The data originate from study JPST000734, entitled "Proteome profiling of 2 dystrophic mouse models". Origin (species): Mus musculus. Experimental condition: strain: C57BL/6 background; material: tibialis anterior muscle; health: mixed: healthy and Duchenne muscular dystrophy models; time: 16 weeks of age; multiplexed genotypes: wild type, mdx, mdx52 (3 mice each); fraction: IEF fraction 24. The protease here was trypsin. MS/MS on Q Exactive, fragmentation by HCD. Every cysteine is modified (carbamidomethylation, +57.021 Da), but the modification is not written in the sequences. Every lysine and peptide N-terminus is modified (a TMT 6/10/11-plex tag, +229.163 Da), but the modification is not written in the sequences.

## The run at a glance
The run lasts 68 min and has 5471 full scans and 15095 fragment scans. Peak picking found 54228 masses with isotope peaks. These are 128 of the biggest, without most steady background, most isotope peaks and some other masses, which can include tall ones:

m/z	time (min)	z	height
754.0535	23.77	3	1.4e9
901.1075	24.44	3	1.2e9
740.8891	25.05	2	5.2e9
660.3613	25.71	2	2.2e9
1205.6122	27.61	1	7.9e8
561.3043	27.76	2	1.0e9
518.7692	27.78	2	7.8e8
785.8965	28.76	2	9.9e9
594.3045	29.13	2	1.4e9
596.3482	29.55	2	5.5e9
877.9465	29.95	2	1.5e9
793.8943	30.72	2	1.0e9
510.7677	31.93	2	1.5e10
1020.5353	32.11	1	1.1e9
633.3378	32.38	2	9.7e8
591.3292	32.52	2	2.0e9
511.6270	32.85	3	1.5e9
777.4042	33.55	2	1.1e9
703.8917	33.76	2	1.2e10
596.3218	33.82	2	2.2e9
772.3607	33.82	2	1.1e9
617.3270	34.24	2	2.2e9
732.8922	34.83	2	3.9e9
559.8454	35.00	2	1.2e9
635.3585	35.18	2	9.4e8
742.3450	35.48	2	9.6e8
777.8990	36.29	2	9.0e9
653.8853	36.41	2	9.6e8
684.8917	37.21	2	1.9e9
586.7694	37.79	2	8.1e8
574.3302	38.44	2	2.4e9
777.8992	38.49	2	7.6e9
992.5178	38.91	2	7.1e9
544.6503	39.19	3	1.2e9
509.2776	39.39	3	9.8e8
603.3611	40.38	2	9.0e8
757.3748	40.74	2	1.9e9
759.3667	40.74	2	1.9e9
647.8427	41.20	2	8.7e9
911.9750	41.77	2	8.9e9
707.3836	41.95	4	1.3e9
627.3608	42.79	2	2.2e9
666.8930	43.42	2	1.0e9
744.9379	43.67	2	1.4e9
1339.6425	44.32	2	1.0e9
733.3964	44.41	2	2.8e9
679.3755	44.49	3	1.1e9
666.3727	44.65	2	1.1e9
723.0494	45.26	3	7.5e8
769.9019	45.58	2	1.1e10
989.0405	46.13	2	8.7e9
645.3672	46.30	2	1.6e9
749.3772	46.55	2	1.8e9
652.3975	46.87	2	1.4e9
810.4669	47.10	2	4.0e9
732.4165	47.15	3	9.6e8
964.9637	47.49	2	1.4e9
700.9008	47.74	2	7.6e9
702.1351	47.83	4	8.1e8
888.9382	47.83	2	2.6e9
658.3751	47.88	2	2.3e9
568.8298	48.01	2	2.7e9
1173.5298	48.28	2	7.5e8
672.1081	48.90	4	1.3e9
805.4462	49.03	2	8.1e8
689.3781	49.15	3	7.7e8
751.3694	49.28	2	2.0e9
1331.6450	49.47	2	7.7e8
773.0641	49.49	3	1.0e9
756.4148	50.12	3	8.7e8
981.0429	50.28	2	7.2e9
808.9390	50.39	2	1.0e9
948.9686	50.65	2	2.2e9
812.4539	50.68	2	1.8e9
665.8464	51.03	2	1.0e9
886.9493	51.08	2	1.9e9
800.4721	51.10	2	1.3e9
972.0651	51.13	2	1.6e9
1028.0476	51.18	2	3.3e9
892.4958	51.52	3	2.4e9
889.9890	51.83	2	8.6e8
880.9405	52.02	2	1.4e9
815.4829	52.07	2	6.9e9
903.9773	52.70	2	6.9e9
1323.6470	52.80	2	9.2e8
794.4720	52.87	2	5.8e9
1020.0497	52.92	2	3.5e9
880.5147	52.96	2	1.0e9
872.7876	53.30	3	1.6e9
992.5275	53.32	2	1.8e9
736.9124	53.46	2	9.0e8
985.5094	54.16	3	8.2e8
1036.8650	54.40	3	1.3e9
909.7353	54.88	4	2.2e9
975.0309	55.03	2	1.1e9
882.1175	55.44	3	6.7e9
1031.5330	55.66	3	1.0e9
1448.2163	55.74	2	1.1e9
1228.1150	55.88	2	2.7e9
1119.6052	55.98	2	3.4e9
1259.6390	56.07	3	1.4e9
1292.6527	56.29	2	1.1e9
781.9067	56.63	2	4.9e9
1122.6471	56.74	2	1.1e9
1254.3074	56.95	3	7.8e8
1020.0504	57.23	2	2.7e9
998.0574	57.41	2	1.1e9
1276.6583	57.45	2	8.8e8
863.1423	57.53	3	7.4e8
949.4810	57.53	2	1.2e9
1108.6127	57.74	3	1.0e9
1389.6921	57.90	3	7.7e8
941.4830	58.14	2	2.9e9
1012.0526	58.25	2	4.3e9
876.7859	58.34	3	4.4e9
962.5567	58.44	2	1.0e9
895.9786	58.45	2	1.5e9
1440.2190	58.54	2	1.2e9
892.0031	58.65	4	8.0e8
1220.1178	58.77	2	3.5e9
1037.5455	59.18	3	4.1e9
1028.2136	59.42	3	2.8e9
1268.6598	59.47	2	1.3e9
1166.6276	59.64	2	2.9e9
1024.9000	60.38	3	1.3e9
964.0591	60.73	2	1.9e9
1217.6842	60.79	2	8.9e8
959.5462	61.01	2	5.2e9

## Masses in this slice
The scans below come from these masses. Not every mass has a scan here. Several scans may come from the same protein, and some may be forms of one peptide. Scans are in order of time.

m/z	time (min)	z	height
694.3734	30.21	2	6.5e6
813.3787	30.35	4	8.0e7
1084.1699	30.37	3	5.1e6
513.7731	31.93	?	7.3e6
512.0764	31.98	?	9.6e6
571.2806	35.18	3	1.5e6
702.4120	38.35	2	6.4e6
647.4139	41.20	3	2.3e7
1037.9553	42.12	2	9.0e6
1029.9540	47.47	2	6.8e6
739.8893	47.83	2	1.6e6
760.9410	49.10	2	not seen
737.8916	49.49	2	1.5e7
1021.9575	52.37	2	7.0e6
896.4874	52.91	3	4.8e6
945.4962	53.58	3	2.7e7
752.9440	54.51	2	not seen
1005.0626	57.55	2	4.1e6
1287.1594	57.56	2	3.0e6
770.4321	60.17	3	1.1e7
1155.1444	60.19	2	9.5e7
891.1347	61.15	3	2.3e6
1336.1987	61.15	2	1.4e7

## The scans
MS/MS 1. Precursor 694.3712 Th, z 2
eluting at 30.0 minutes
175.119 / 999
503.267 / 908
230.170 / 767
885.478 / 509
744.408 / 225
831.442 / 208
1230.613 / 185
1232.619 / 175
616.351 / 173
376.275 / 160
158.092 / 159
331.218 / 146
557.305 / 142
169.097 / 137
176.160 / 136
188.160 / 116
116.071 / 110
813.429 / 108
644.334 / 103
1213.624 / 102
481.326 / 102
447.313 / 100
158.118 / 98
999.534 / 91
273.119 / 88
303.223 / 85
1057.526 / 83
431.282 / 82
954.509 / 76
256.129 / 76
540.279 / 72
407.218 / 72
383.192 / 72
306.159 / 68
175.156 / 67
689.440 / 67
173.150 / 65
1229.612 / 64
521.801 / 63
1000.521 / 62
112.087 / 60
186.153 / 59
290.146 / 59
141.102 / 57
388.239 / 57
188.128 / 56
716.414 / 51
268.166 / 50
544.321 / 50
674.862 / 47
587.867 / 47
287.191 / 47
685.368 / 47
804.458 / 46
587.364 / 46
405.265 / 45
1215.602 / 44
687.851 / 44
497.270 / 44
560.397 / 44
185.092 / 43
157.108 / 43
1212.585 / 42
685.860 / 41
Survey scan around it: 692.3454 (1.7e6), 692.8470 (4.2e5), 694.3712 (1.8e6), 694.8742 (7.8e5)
Candidate peptides:
1. TGDLQSPAVDR	very strong
From: Myosin XVIIIb (Myo18b, E9PV66)
Peak assignments: 112.087 = imm. R-NH3 | 141.102 = internal PA-CO | 157.108 = y1-H2O | 158.092 = y1-NH3 | 169.097 = internal PA | 175.119 = y1 | 185.092 = internal SP | 230.170 = intact tag | 256.129 = internal SPA | 268.166 = internal PAV | 273.119 = y2-NH3 | 290.146 = y2 | 303.223 = a1 | 331.218 = b1 | 383.192 = internal PAVD | 388.239 = b2 | 503.267 = b3 | 540.279 = y5-NH3 | 557.305 = y5 | 616.351 = b4 | 644.334 = y6 | 685.368 = precursor-H2O 2+ | 685.860 = precursor-NH3 2+ | 716.414 = a5 | 744.408 = b5 | 813.429 = b6-H2O | 831.442 = b6 | 885.478 = y8 | 999.534 = b8 | 1057.526 = y10 | 1213.624 = b10

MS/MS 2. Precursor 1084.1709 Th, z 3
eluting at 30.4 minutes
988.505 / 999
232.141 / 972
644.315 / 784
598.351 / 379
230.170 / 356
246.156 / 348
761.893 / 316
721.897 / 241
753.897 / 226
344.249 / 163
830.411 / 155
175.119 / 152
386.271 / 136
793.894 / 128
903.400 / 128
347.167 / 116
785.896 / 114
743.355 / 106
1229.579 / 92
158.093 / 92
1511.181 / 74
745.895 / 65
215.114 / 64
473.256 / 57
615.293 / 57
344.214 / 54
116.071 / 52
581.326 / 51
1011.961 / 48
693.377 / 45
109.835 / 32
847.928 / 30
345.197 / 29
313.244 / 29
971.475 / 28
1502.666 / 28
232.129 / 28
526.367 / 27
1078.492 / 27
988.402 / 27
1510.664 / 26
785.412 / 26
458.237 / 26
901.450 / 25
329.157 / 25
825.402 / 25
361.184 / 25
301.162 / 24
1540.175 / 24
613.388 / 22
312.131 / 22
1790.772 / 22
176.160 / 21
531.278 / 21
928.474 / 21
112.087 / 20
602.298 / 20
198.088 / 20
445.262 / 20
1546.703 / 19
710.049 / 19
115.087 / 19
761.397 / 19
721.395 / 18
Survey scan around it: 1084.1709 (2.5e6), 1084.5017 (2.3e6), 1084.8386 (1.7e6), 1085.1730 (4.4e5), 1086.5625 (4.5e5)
Candidate peptides:
1. RPDGEGCIDENECQTKPGICEN[Deamidated]GR	strong
From: Fibrillin-1 (Fbn1, Q61554)
Peak assignments: 112.087 = imm. R-NH3 | 158.093 = y1-NH3 | 175.119 = y1 | 215.114 = y2-NH3 | 230.170 = intact tag | 232.141 = y2 | 329.157 = y3-H2O | 347.167 = y3 | 386.271 = b1 | 581.326 = b3-NH3 | 598.351 = b3 | 613.388 = internal TKPG | 615.293 = b9 2+ | 825.402 = y12 2+ | 903.400 = y8 | 1078.492 = precursor-NH3 3+ | 1229.579 = b9

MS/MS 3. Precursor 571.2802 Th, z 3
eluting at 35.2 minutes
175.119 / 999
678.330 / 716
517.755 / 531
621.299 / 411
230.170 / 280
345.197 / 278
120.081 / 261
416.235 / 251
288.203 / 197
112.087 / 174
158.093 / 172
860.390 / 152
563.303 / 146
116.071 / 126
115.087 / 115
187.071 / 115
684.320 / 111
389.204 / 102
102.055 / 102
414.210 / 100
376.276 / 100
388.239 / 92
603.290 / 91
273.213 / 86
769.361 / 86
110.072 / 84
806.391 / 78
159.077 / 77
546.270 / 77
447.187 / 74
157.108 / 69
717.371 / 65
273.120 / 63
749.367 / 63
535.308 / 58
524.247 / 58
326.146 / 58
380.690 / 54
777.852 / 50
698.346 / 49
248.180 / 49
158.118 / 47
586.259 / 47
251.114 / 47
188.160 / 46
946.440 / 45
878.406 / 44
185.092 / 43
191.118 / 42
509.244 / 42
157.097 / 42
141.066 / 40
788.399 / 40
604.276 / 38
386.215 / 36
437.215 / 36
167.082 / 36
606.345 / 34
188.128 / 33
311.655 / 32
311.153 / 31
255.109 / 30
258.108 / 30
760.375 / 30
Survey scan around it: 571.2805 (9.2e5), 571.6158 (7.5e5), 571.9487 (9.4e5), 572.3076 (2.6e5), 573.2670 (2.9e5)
Candidate peptides:
1. DAFDAGERPSFDR	very strong
From: Rho GTPase-activating protein 25 (Arhgap25, Q8BYW1)
Peak assignments: 102.055 = imm. E | 112.087 = imm. R-NH3 | 120.081 = imm. F | 157.097 = internal PS-CO | 157.108 = y1-H2O | 158.093 = y1-NH3 | 159.077 = internal DA-CO | 167.082 = internal PS-H2O | 175.119 = y1 | 185.092 = internal PS | 187.071 = internal DA | 230.170 = intact tag | 258.108 = internal AGE | 273.120 = y2-NH3 | 311.153 = y5 2+ | 345.197 = b1 | 380.690 = y6-NH3 2+ | 388.239 = a2 | 389.204 = y6 2+ | 414.210 = internal AGER | 416.235 = b2 | 437.215 = y3 | 447.187 = internal PSFD | 509.244 = y9-NH3 2+ | 517.755 = y9 2+ | 524.247 = y4 | 535.308 = a3 | 546.270 = b8 2+ | 563.303 = b3 | 603.290 = y5-H2O | 604.276 = y5-NH3 | 621.299 = y5 | 678.330 = b4 | 684.320 = y12 2+ | 749.367 = b5 | 760.375 = y6-NH3 | 769.361 = b12 2+ | 806.391 = b6 | 946.440 = y8-NH3

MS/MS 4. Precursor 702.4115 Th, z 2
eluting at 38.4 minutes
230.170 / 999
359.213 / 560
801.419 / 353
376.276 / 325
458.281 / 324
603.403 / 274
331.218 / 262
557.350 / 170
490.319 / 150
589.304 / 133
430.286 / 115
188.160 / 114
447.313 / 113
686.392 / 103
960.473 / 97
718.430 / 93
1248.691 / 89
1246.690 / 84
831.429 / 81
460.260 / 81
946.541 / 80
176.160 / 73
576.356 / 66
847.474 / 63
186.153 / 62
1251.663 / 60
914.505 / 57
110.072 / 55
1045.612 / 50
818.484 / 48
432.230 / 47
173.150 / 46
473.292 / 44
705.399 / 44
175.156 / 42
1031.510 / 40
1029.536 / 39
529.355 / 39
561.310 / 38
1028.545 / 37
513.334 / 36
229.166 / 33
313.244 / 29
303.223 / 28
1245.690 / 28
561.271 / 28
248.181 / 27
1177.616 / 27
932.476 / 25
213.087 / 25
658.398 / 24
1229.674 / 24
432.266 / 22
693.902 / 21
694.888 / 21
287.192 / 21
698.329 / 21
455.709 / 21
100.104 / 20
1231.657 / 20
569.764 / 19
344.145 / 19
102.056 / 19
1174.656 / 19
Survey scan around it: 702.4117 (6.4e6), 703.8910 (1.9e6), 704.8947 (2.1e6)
Candidate peptides:
1. EVVEDINK	very strong
From: BAG family molecular chaperone regulator 5 (Bag5, Q8CI32)
Peak assignments: 102.056 = imm. E | 230.170 = intact tag | 331.218 = a1 | 344.145 = internal VED | 359.213 = b1 | 376.276 = y1 | 430.286 = a2 | 458.281 = b2 | 473.292 = y2-NH3 | 490.319 = y2 | 529.355 = a3 | 557.350 = b3 | 603.403 = y3 | 658.398 = a4 | 686.392 = b4 | 693.902 = precursor-NH3 2+ | 718.430 = y4 | 801.419 = b5 | 847.474 = y5 | 914.505 = b6 | 946.541 = y6 | 1028.545 = b7 | 1045.612 = y7

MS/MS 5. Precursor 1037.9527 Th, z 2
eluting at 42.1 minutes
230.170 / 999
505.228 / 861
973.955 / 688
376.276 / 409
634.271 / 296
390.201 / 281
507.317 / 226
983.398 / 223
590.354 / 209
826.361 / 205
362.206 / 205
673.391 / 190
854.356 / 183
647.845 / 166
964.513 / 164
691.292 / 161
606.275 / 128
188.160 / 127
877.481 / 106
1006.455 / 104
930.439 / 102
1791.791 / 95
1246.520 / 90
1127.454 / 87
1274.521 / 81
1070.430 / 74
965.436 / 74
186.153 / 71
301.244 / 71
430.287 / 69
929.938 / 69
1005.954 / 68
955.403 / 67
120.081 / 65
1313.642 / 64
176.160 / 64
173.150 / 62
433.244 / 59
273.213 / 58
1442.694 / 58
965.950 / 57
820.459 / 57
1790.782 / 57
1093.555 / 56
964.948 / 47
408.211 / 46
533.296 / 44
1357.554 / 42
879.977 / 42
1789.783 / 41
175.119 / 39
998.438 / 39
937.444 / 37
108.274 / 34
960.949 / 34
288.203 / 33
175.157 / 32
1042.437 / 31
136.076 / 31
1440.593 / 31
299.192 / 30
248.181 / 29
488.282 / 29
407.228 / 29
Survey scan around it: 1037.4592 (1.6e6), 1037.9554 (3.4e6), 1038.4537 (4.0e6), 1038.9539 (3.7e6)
Candidate peptides:
1. CDEGYESGFM[Oxidation]M[Oxidation]MK	very strong
From: Fibrillin-1 (Fbn1, Q61554)
Peak assignments: 120.081 = imm. F | 136.076 = imm. Y | 230.170 = intact tag | 362.206 = a1 | 376.276 = y1 | 390.201 = b1 | 505.228 = b2 | 507.317 = y2 | 590.354 = y3-CH4SO | 606.275 = a3 | 634.271 = b3 | 691.292 = b4 | 826.361 = a5 | 854.356 = b5 | 955.403 = a6 | 983.398 = b6 | 1005.954 = precursor-CH4SO 2+ | 1006.455 = precursor-CH4SO 2+ isotope | 1042.437 = a7 | 1070.430 = b7 | 1127.454 = b8 | 1246.520 = a9 | 1274.521 = b9 | 1357.554 = b10-CH4SO

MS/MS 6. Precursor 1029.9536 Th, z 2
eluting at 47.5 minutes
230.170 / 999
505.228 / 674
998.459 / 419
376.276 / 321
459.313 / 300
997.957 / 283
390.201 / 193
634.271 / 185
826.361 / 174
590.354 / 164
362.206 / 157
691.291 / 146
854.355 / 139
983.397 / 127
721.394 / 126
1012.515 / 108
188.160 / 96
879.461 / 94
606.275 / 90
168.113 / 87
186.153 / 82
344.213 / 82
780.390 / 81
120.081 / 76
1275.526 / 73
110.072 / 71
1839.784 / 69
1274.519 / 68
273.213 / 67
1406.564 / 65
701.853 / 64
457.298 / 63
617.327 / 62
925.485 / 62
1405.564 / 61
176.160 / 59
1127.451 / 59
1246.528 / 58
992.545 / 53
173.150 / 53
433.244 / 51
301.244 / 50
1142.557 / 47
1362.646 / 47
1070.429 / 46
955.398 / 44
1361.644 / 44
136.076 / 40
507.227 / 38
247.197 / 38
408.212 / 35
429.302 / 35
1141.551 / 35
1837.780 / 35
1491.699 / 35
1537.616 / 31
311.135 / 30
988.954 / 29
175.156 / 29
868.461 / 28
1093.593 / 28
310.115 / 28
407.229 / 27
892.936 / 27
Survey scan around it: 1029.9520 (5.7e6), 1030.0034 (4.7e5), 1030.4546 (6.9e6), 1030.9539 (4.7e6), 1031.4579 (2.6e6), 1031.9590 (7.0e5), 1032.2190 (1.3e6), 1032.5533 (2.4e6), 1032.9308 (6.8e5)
Compared with scan 5, the neutral mass is about 16.00 Da lighter. Shared peaks include that scan's b3, b4, b5, b6, b7, b8, b9 and y1.
Candidate peptides:
1. CDEGYESGFMM[Oxidation]MK	weak
2. CDEGYESGFMMM[Oxidation]K	weak
3. CDEGYESGFM[Oxidation]MMK	very weak
From: Fibrillin-1 (Fbn1, Q61554)
Peak assignments for the leading candidate: 120.081 = imm. F | 136.076 = imm. Y | 230.170 = intact tag | 362.206 = a1 | 376.276 = y1 | 390.201 = b1 | 505.228 = b2 | 590.354 = y3-CH4SO | 606.275 = a3 | 634.271 = b3 | 691.291 = b4 | 721.394 = y4-CH4SO | 826.361 = y12-H2O 2+ | 854.355 = b5 | 868.461 = y5-CH4SO | 925.485 = y6-CH4SO | 955.398 = a6 | 983.397 = b6 | 997.957 = precursor-CH4SO 2+ | 998.459 = precursor-CH4SO 2+ isotope | 1012.515 = y7-CH4SO | 1070.429 = b7 | 1127.451 = b8 | 1141.551 = y8-CH4SO | 1142.557 = y8-CH4SO isotope | 1246.528 = a9 | 1274.519 = b9 | 1275.526 = b9 isotope | 1361.644 = y10-CH4SO | 1362.646 = y10-CH4SO isotope | 1405.564 = b10 | 1406.564 = b10 isotope

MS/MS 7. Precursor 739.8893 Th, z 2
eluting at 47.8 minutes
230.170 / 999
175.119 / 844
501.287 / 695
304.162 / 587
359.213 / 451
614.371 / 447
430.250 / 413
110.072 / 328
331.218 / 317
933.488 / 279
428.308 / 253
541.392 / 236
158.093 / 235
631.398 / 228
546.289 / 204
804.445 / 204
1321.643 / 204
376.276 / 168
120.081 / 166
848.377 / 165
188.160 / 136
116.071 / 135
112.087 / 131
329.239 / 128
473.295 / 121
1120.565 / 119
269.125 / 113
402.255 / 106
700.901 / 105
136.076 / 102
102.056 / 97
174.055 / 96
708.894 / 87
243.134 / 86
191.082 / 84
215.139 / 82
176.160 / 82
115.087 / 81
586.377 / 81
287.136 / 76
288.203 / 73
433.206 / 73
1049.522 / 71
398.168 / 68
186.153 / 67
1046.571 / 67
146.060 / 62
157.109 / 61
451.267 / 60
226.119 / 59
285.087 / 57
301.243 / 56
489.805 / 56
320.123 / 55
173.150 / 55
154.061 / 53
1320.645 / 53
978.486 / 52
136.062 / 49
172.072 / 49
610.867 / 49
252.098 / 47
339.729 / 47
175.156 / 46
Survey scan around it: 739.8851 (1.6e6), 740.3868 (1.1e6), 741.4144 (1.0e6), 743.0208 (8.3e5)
Candidate peptides:
1. EAAIW[Trp->Kynurenin]ELEER	strong
From: STE20-like serine/threonine-protein kinase (Slk, O54988)
Peak assignments: 102.056 = imm. E | 112.087 = imm. R-NH3 | 157.109 = y1-H2O | 158.093 = y1-NH3 | 175.119 = y1 | 215.139 = internal EL-CO | 230.170 = intact tag | 243.134 = internal EL | 287.136 = y2-NH3 | 304.162 = y2 | 320.123 = internal W[Trp->Kynurenin]E | 331.218 = a1 | 359.213 = b1 | 402.255 = a2 | 430.250 = b2 | 433.206 = y3 | 473.295 = a3 | 501.287 = b3 | 546.289 = y4 | 586.377 = a4 | 614.371 = b4 | 804.445 = b5 | 848.377 = y6-NH3 | 933.488 = b6 | 978.486 = y7 | 1046.571 = b7 | 1049.522 = y8 | 1120.565 = y9

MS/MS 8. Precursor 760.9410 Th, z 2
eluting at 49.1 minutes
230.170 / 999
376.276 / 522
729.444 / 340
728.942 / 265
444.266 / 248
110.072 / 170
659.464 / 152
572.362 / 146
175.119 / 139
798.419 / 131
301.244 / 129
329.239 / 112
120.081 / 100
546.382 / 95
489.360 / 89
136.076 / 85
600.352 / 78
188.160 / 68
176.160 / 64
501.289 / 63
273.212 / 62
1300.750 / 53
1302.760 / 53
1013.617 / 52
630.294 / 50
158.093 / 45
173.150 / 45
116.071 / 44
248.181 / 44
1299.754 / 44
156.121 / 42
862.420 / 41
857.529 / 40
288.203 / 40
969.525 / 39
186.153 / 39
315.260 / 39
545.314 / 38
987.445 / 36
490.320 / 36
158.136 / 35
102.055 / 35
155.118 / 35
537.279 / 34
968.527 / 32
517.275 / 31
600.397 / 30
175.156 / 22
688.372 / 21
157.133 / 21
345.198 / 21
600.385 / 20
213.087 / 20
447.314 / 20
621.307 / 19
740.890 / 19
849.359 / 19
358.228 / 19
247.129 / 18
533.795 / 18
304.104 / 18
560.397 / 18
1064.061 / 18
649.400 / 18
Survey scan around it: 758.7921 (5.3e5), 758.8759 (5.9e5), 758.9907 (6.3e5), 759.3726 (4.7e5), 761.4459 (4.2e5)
Candidate peptides:
1. VDGVM[Oxidation]DLGIK	very strong
From: Complement component C8 beta chain (C8b, Q8BH35)
Peak assignments: 230.170 = intact tag | 301.244 = a1 | 329.239 = b1 | 376.276 = y1 | 444.266 = b2 | 489.360 = y2 | 501.289 = b3 | 546.382 = y3 | 572.362 = a4 | 600.352 = b4 | 659.464 = y4 | 728.942 = precursor-CH4SO 2+ | 729.444 = precursor-CH4SO 2+ isotope | 798.419 = b6-CH4SO | 857.529 = y6-CH4SO | 862.420 = b6 | 968.527 = b8-CH4SO | 1013.617 = y8-CH4SO

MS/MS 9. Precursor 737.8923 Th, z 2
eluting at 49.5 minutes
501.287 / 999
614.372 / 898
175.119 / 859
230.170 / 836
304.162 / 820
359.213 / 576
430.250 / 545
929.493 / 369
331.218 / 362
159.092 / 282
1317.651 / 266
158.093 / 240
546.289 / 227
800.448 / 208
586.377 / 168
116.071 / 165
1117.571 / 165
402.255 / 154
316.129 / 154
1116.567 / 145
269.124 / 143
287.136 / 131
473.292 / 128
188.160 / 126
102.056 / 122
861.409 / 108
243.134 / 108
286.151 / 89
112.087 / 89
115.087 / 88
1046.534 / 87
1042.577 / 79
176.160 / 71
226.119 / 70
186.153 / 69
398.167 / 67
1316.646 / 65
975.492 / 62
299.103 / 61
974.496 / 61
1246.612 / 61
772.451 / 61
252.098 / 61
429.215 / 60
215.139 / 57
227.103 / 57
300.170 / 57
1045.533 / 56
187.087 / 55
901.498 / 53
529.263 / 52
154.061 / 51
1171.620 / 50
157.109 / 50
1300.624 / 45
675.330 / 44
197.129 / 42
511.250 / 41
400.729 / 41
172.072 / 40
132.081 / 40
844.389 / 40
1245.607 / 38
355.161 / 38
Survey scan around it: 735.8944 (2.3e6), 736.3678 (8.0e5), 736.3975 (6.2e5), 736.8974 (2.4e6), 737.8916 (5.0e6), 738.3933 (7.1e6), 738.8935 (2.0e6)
Against scan 7, this peptide measures about 3.99 Da lighter. Recurring here: scan 7's b1, b2, b3, b4, y1, y2 and y4. Moved by the same mass: that scan's b5 to 800.448, b6 to 929.493, b7 to 1042.577, y7 to 974.496, y8 to 1045.533.
Candidate peptides:
1. EAAIWELEER	very strong
From: STE20-like serine/threonine-protein kinase (Slk, O54988)
Peak assignments: 102.056 = imm. E | 112.087 = imm. R-NH3 | 157.109 = y1-H2O | 158.093 = y1-NH3 | 159.092 = imm. W | 175.119 = y1 | 215.139 = internal EL-CO | 230.170 = intact tag | 243.134 = internal EL | 286.151 = y2-H2O | 287.136 = y2-NH3 | 300.170 = internal IW | 304.162 = y2 | 316.129 = internal WE | 331.218 = a1 | 359.213 = b1 | 402.255 = a2 | 429.215 = internal IWE | 430.250 = b2 | 473.292 = a3 | 501.287 = b3 | 529.263 = y4-NH3 | 546.289 = y4 | 586.377 = a4 | 614.372 = b4 | 675.330 = y5 | 772.451 = a5 | 800.448 = b5 | 844.389 = y6-NH3 | 861.409 = y6 | 901.498 = a6 | 929.493 = b6 | 974.496 = y7 | 975.492 = y7 isotope | 1042.577 = b7 | 1045.533 = y8 | 1116.567 = y9 | 1117.571 = y9 isotope | 1171.620 = b8

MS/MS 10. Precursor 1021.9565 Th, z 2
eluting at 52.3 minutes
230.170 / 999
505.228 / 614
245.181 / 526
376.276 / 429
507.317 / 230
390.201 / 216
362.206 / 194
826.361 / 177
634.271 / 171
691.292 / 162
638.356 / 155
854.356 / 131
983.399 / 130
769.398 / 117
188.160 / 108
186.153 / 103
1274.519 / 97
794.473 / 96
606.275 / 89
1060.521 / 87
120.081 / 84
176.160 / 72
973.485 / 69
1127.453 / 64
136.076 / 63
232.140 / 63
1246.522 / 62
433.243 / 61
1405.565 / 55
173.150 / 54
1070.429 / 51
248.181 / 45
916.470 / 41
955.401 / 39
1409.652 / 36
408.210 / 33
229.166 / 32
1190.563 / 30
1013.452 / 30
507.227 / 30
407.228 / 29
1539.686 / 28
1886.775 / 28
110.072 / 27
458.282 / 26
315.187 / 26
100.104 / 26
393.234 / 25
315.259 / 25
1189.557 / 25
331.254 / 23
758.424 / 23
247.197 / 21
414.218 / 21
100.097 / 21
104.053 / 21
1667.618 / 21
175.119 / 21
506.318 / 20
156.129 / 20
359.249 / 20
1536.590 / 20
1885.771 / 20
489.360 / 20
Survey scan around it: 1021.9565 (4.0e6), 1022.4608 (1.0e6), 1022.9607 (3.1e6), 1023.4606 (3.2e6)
Compared with scan 5, the neutral mass is about 31.99 Da lighter. Recurring here: scan 5's b4, b5, b6, b7, b8, b9, y1 and y2.
Candidate peptides:
1. CDEGYESGFMMMK	very strong
From: Fibrillin-1 (Fbn1, Q61554)
Peak assignments: 104.053 = imm. M | 120.081 = imm. F | 136.076 = imm. Y | 230.170 = intact tag | 359.249 = y1-NH3 | 362.206 = a1 | 376.276 = y1 | 390.201 = b1 | 505.228 = b2 | 507.317 = y2 | 606.275 = a3 | 634.271 = b3 | 638.356 = y3 | 691.292 = b4 | 769.398 = y4 | 826.361 = a5 | 854.356 = b5 | 916.470 = y5 | 955.401 = a6 | 973.485 = y6 | 983.399 = b6 | 1013.452 = precursor-NH3 2+ | 1060.521 = y7 | 1070.429 = b7 | 1127.453 = b8 | 1189.557 = y8 | 1190.563 = y8 isotope | 1246.522 = a9 | 1274.519 = b9 | 1405.565 = b10 | 1409.652 = y10 | 1536.590 = b11

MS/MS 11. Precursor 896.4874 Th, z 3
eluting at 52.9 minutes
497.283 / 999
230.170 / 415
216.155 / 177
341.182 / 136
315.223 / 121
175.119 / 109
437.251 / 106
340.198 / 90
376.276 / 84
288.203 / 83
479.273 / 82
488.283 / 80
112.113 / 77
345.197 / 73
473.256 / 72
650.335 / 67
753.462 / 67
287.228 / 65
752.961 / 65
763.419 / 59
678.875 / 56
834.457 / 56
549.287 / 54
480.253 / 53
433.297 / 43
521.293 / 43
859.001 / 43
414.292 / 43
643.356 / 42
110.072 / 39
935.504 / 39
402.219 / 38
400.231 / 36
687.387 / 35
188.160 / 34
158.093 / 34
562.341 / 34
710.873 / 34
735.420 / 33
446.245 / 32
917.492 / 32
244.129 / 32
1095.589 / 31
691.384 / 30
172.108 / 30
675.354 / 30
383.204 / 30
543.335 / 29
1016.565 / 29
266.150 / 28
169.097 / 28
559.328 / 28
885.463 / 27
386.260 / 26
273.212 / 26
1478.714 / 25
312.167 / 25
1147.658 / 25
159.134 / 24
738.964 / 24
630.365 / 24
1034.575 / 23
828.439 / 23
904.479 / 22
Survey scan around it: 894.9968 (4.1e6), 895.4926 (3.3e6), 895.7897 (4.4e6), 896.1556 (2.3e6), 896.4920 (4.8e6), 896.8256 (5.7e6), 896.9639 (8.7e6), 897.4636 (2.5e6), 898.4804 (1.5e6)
Candidate peptides:
1. DGFTLATVLKPDEGTADPPAGR isolated at M+1	very strong
From: Myosin XVIIIb (Myo18b, E9PV66)
Peak assignments: 158.093 = y1-NH3 | 169.097 = internal PA | 175.119 = y1 | 230.170 = intact tag | 266.150 = internal PPA | 345.197 = b1 | 383.204 = y4-NH3 | 400.231 = y4 | 402.219 = b2 | 480.253 = y5-NH3 | 497.283 = y5 | 521.293 = a3 | 549.287 = b3 | 650.335 = b4 | 735.420 = a5 | 752.961 = b10 2+ | 753.462 = b10 2+ isotope | 763.419 = b5 | 834.457 = b6 | 859.001 = b12 2+ | 917.492 = b7-H2O | 935.504 = b7 | 1016.565 = b8-H2O | 1034.575 = b8 | 1095.589 = b17 2+ | 1147.658 = b9

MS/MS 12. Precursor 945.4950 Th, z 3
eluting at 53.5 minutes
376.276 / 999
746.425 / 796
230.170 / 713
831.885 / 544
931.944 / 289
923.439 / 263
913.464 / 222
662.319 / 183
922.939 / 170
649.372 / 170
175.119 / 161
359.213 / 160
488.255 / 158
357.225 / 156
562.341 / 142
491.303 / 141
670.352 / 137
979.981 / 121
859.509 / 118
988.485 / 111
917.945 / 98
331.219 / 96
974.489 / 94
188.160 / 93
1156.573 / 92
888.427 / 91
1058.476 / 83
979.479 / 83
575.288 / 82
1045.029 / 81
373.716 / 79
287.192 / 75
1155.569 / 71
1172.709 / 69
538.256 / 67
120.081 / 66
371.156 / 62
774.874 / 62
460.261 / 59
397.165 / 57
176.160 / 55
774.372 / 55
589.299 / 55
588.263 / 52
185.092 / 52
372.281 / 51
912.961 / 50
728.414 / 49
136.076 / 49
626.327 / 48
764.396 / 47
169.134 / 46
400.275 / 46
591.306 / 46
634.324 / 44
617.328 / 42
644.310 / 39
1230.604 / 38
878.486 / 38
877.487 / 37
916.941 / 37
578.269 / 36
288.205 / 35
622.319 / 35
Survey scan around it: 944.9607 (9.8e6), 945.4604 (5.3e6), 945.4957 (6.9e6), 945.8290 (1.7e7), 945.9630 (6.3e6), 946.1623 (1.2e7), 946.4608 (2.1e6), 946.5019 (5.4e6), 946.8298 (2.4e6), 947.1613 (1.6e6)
Candidate peptides:
1. EESSPCRPVFEDLSLLPSADK	very strong
From: Cardiomyopathy-associated protein 5 (Cmya5, E9QLJ0)
Peak assignments: 120.081 = imm. F | 185.092 = internal SP | 230.170 = intact tag | 331.219 = a1 | 359.213 = b1 | 371.156 = internal PSAD | 373.716 = y5 2+ | 376.276 = y1 | 460.261 = a2 | 488.255 = b2 | 491.303 = y2 | 538.256 = b7 2+ | 562.341 = y3 | 575.288 = b3 | 578.269 = b8-NH3 2+ | 588.263 = internal PVFED | 634.324 = a4 | 644.310 = b4-H2O | 649.372 = y4 | 662.319 = b4 | 728.414 = y5-H2O | 746.425 = y5 | 774.372 = b11 2+ | 774.874 = b11 2+ isotope | 831.885 = b12 2+ | 859.509 = y6 | 888.427 = b13 2+ | 922.939 = b14-H2O 2+ | 923.439 = b14-NH3 2+ | 931.944 = b14 2+ | 979.479 = b15-H2O 2+ | 979.981 = b15-NH3 2+ | 988.485 = b15 2+ | 1045.029 = b16 2+ | 1058.476 = b7-NH3 | 1172.709 = y9

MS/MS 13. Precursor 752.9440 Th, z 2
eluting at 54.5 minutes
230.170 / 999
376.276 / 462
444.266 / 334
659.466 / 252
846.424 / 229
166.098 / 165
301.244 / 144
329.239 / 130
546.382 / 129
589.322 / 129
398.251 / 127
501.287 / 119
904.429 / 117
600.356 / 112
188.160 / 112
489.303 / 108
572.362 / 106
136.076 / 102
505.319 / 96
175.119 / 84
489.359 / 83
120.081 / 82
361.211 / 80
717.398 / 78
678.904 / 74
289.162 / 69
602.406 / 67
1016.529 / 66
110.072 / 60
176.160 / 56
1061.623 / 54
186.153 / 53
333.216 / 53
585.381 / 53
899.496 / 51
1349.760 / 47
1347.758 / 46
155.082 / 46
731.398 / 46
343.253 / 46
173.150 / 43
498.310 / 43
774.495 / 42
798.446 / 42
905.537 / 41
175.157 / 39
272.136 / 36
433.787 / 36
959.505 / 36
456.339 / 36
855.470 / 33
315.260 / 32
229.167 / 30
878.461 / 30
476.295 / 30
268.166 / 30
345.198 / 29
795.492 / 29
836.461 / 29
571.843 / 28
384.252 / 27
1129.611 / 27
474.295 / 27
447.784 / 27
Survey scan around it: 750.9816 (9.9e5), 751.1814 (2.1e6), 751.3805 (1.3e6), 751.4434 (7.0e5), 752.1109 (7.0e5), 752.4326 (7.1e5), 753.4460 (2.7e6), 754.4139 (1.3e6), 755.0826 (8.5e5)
Relative to scan 8, this peptide measures about 15.99 Da lighter. Shared peaks include that scan's b1, b2, b3, b4, y1, y2, y3 and y4. Shifted by that mass: that scan's b6 to 846.424.
Candidate peptides:
1. VDGVMDLGIK	very strong
From: Complement component C8 beta chain (C8b, Q8BH35)
Peak assignments: 230.170 = intact tag | 301.244 = a1 | 329.239 = b1 | 376.276 = y1 | 444.266 = b2 | 489.359 = y2 | 501.287 = b3 | 546.382 = y3 | 572.362 = a4 | 600.356 = b4 | 659.466 = y4 | 731.398 = b5 | 774.495 = y5 | 846.424 = b6 | 905.537 = y6 | 959.505 = b7 | 1016.529 = b8 | 1061.623 = y8 | 1129.611 = b9

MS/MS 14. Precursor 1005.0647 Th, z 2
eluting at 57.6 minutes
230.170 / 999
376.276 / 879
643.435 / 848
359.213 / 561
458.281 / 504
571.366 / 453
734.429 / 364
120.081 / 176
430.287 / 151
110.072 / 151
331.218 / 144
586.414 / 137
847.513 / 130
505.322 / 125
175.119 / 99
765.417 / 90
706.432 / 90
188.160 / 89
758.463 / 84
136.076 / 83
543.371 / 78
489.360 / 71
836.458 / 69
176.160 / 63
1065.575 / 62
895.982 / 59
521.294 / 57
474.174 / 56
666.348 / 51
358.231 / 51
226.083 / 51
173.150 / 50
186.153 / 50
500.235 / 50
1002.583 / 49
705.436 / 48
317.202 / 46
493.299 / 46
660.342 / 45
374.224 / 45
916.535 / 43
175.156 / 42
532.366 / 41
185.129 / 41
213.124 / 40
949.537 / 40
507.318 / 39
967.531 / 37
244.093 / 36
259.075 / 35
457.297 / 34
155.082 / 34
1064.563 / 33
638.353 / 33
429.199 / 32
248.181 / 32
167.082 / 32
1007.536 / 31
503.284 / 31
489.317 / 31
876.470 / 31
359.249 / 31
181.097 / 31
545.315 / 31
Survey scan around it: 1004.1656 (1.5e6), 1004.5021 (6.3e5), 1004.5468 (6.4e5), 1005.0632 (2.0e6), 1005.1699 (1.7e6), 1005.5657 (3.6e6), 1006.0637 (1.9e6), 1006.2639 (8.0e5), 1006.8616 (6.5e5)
Candidate peptides:
1. EVIYICPFN[Deamidated]GPIK	very strong
From: Myotubularin (Mtm1, Q9Z2C5)
Peak assignments: 120.081 = imm. F | 136.076 = imm. Y | 155.082 = internal GP | 230.170 = intact tag | 331.218 = a1 | 359.213 = b1 | 359.249 = y1-NH3 | 376.276 = y1 | 430.287 = a2 | 458.281 = b2 | 489.360 = y2 | 543.371 = a3 | 571.366 = b3 | 586.414 = y3 | 638.353 = y9 2+ | 643.435 = y4 | 706.432 = a4 | 734.429 = b4 | 758.463 = y5 | 847.513 = b5 | 1002.583 = y7 | 1007.536 = b6

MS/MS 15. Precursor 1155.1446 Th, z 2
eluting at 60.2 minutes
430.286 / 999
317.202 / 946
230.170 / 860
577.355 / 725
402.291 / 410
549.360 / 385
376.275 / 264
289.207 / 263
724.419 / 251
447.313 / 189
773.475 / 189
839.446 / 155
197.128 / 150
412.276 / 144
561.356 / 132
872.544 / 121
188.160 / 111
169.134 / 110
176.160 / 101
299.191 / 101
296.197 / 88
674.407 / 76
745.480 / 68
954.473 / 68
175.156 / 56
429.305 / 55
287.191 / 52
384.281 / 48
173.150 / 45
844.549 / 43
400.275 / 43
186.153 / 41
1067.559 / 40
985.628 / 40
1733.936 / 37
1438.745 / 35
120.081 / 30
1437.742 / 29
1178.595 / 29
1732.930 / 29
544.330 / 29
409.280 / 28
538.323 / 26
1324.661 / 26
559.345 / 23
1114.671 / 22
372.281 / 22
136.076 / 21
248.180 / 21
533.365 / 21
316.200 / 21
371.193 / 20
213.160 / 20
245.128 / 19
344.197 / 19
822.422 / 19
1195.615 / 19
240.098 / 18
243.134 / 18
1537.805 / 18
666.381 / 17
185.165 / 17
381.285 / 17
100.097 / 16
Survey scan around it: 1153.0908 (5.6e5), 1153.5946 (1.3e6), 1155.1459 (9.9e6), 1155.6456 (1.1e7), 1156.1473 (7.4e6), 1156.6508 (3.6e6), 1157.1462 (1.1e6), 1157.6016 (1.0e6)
Candidate peptides:
1. SLFPVVLEQLDDYNAK	very strong
From: Laminin subunit alpha-4 (Lama4, P97927)
Peak assignments: 120.081 = imm. F | 136.076 = imm. Y | 169.134 = internal PV-CO | 185.165 = internal VL-CO | 197.128 = internal PV | 213.160 = internal VL | 230.170 = intact tag | 243.134 = internal LE | 245.128 = internal FP | 289.207 = a1 | 296.197 = internal PVV | 317.202 = b1 | 344.197 = internal FPV | 371.193 = internal LEQ | 376.275 = y1 | 402.291 = a2 | 409.280 = internal PVVL | 412.276 = b2-H2O | 429.305 = y2-H2O | 430.286 = b2 | 447.313 = y2 | 538.323 = internal PVVLE | 544.330 = y3-NH3 | 549.360 = a3 | 559.345 = b3-H2O | 561.356 = y3 | 577.355 = b3 | 666.381 = internal PVVLEQ | 674.407 = b4 | 724.419 = y4 | 745.480 = a5 | 773.475 = b5 | 822.422 = y5-NH3 | 839.446 = y5 | 844.549 = a6 | 872.544 = b6 | 954.473 = y6 | 985.628 = b7 | 1067.559 = y7 | 1114.671 = b8 | 1178.595 = y8-NH3 | 1195.615 = y8 | 1324.661 = y9 | 1437.742 = y10 | 1438.745 = y10 isotope | 1732.930 = y13 | 1733.936 = y13 isotope

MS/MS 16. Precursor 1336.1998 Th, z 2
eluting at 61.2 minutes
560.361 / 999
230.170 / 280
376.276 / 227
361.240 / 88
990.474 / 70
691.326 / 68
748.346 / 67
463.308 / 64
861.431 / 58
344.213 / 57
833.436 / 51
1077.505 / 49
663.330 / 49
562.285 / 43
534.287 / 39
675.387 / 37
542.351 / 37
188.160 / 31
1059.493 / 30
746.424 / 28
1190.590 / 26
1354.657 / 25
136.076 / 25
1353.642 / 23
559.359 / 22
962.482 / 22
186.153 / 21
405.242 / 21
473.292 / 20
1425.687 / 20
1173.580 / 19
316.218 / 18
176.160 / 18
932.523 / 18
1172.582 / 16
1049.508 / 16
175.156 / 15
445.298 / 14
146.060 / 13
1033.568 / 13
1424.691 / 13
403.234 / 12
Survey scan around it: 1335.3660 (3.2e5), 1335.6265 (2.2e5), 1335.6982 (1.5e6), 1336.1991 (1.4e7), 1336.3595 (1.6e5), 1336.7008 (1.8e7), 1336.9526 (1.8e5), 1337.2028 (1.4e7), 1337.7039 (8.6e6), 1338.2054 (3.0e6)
Candidate peptides:
1. NW[Dioxidation]EGLESLYATLTSVADPSK	strong
From: Dehydrogenase/reductase SDR family member 7C (Dhrs7c, Q8CHS7)
Peak assignments: 136.076 = imm. Y | 230.170 = intact tag | 316.218 = a1 | 344.213 = b1 | 376.276 = y1 | 445.298 = y2-H2O | 463.308 = y2 | 534.287 = a2 | 542.351 = y3-H2O | 560.361 = y3 | 562.285 = b2 | 663.330 = a3 | 675.387 = y4 | 691.326 = b3 | 746.424 = y5 | 748.346 = b4 | 833.436 = a5 | 861.431 = b5 | 932.523 = y7 | 962.482 = a6 | 990.474 = b6 | 1033.568 = y8 | 1049.508 = a7 | 1059.493 = b7-H2O | 1077.505 = b7 | 1172.582 = b8-H2O | 1173.580 = b8-H2O isotope | 1190.590 = b8 | 1353.642 = b9 | 1354.657 = b9 isotope | 1424.691 = b10 | 1425.687 = b10 isotope

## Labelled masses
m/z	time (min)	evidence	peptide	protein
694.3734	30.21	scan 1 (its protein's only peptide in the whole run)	TGDLQSPAVDR	Myo18b (rests on one peptide)
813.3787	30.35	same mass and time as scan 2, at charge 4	RPDGEGCIDENECQTKPGICEN[Deamidated]GR	Fbn1
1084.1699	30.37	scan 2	RPDGEGCIDENECQTKPGICEN[Deamidated]GR	Fbn1
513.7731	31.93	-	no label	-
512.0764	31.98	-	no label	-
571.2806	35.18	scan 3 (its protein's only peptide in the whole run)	DAFDAGERPSFDR	Arhgap25 (rests on one peptide)
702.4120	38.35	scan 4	EVVEDINK	Bag5
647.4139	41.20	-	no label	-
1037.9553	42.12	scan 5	CDEGYESGFM[Oxidation]M[Oxidation]MK	Fbn1
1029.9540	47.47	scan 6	CDEGYESGFMM[Oxidation]MK (site uncertain)	Fbn1
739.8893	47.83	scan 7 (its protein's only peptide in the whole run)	EAAIW[Trp->Kynurenin]ELEER	Slk (rests on one peptide)
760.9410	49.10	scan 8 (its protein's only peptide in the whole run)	VDGVM[Oxidation]DLGIK	C8b (rests on one peptide)
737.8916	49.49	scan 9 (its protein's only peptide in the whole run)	EAAIWELEER	Slk (rests on one peptide)
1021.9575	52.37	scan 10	CDEGYESGFMMMK	Fbn1
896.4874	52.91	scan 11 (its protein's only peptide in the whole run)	DGFTLATVLKPDEGTADPPAGR isolated at M+1	Myo18b (rests on one peptide)
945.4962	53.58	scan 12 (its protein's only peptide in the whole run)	EESSPCRPVFEDLSLLPSADK	Cmya5 (rests on one peptide)
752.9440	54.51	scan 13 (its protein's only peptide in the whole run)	VDGVMDLGIK	C8b (rests on one peptide)
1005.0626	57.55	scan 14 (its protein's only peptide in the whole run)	EVIYICPFN[Deamidated]GPIK	Mtm1 (rests on one peptide)
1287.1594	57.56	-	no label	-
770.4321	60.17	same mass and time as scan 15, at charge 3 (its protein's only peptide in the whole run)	SLFPVVLEQLDDYNAK	Lama4 (rests on one peptide)
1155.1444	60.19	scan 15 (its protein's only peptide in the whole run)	SLFPVVLEQLDDYNAK	Lama4 (rests on one peptide)
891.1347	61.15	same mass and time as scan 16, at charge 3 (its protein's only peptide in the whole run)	NW[Dioxidation]EGLESLYATLTSVADPSK	Dhrs7c (rests on one peptide)
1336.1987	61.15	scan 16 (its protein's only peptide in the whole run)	NW[Dioxidation]EGLESLYATLTSVADPSK	Dhrs7c (rests on one peptide)

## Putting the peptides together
- Scans 1 and 11: 2 peptides of Myosin XVIIIb (Myo18b, E9PV66). These scans cover residues 337-347 and 562-583 of its 2605 residues.
- Scans 2, 5, 6 and 10: 2 peptides of Fibrillin-1 (Fbn1, Q61554). These scans cover residues 1099-1111 and 2285-2308 of its 2873 residues.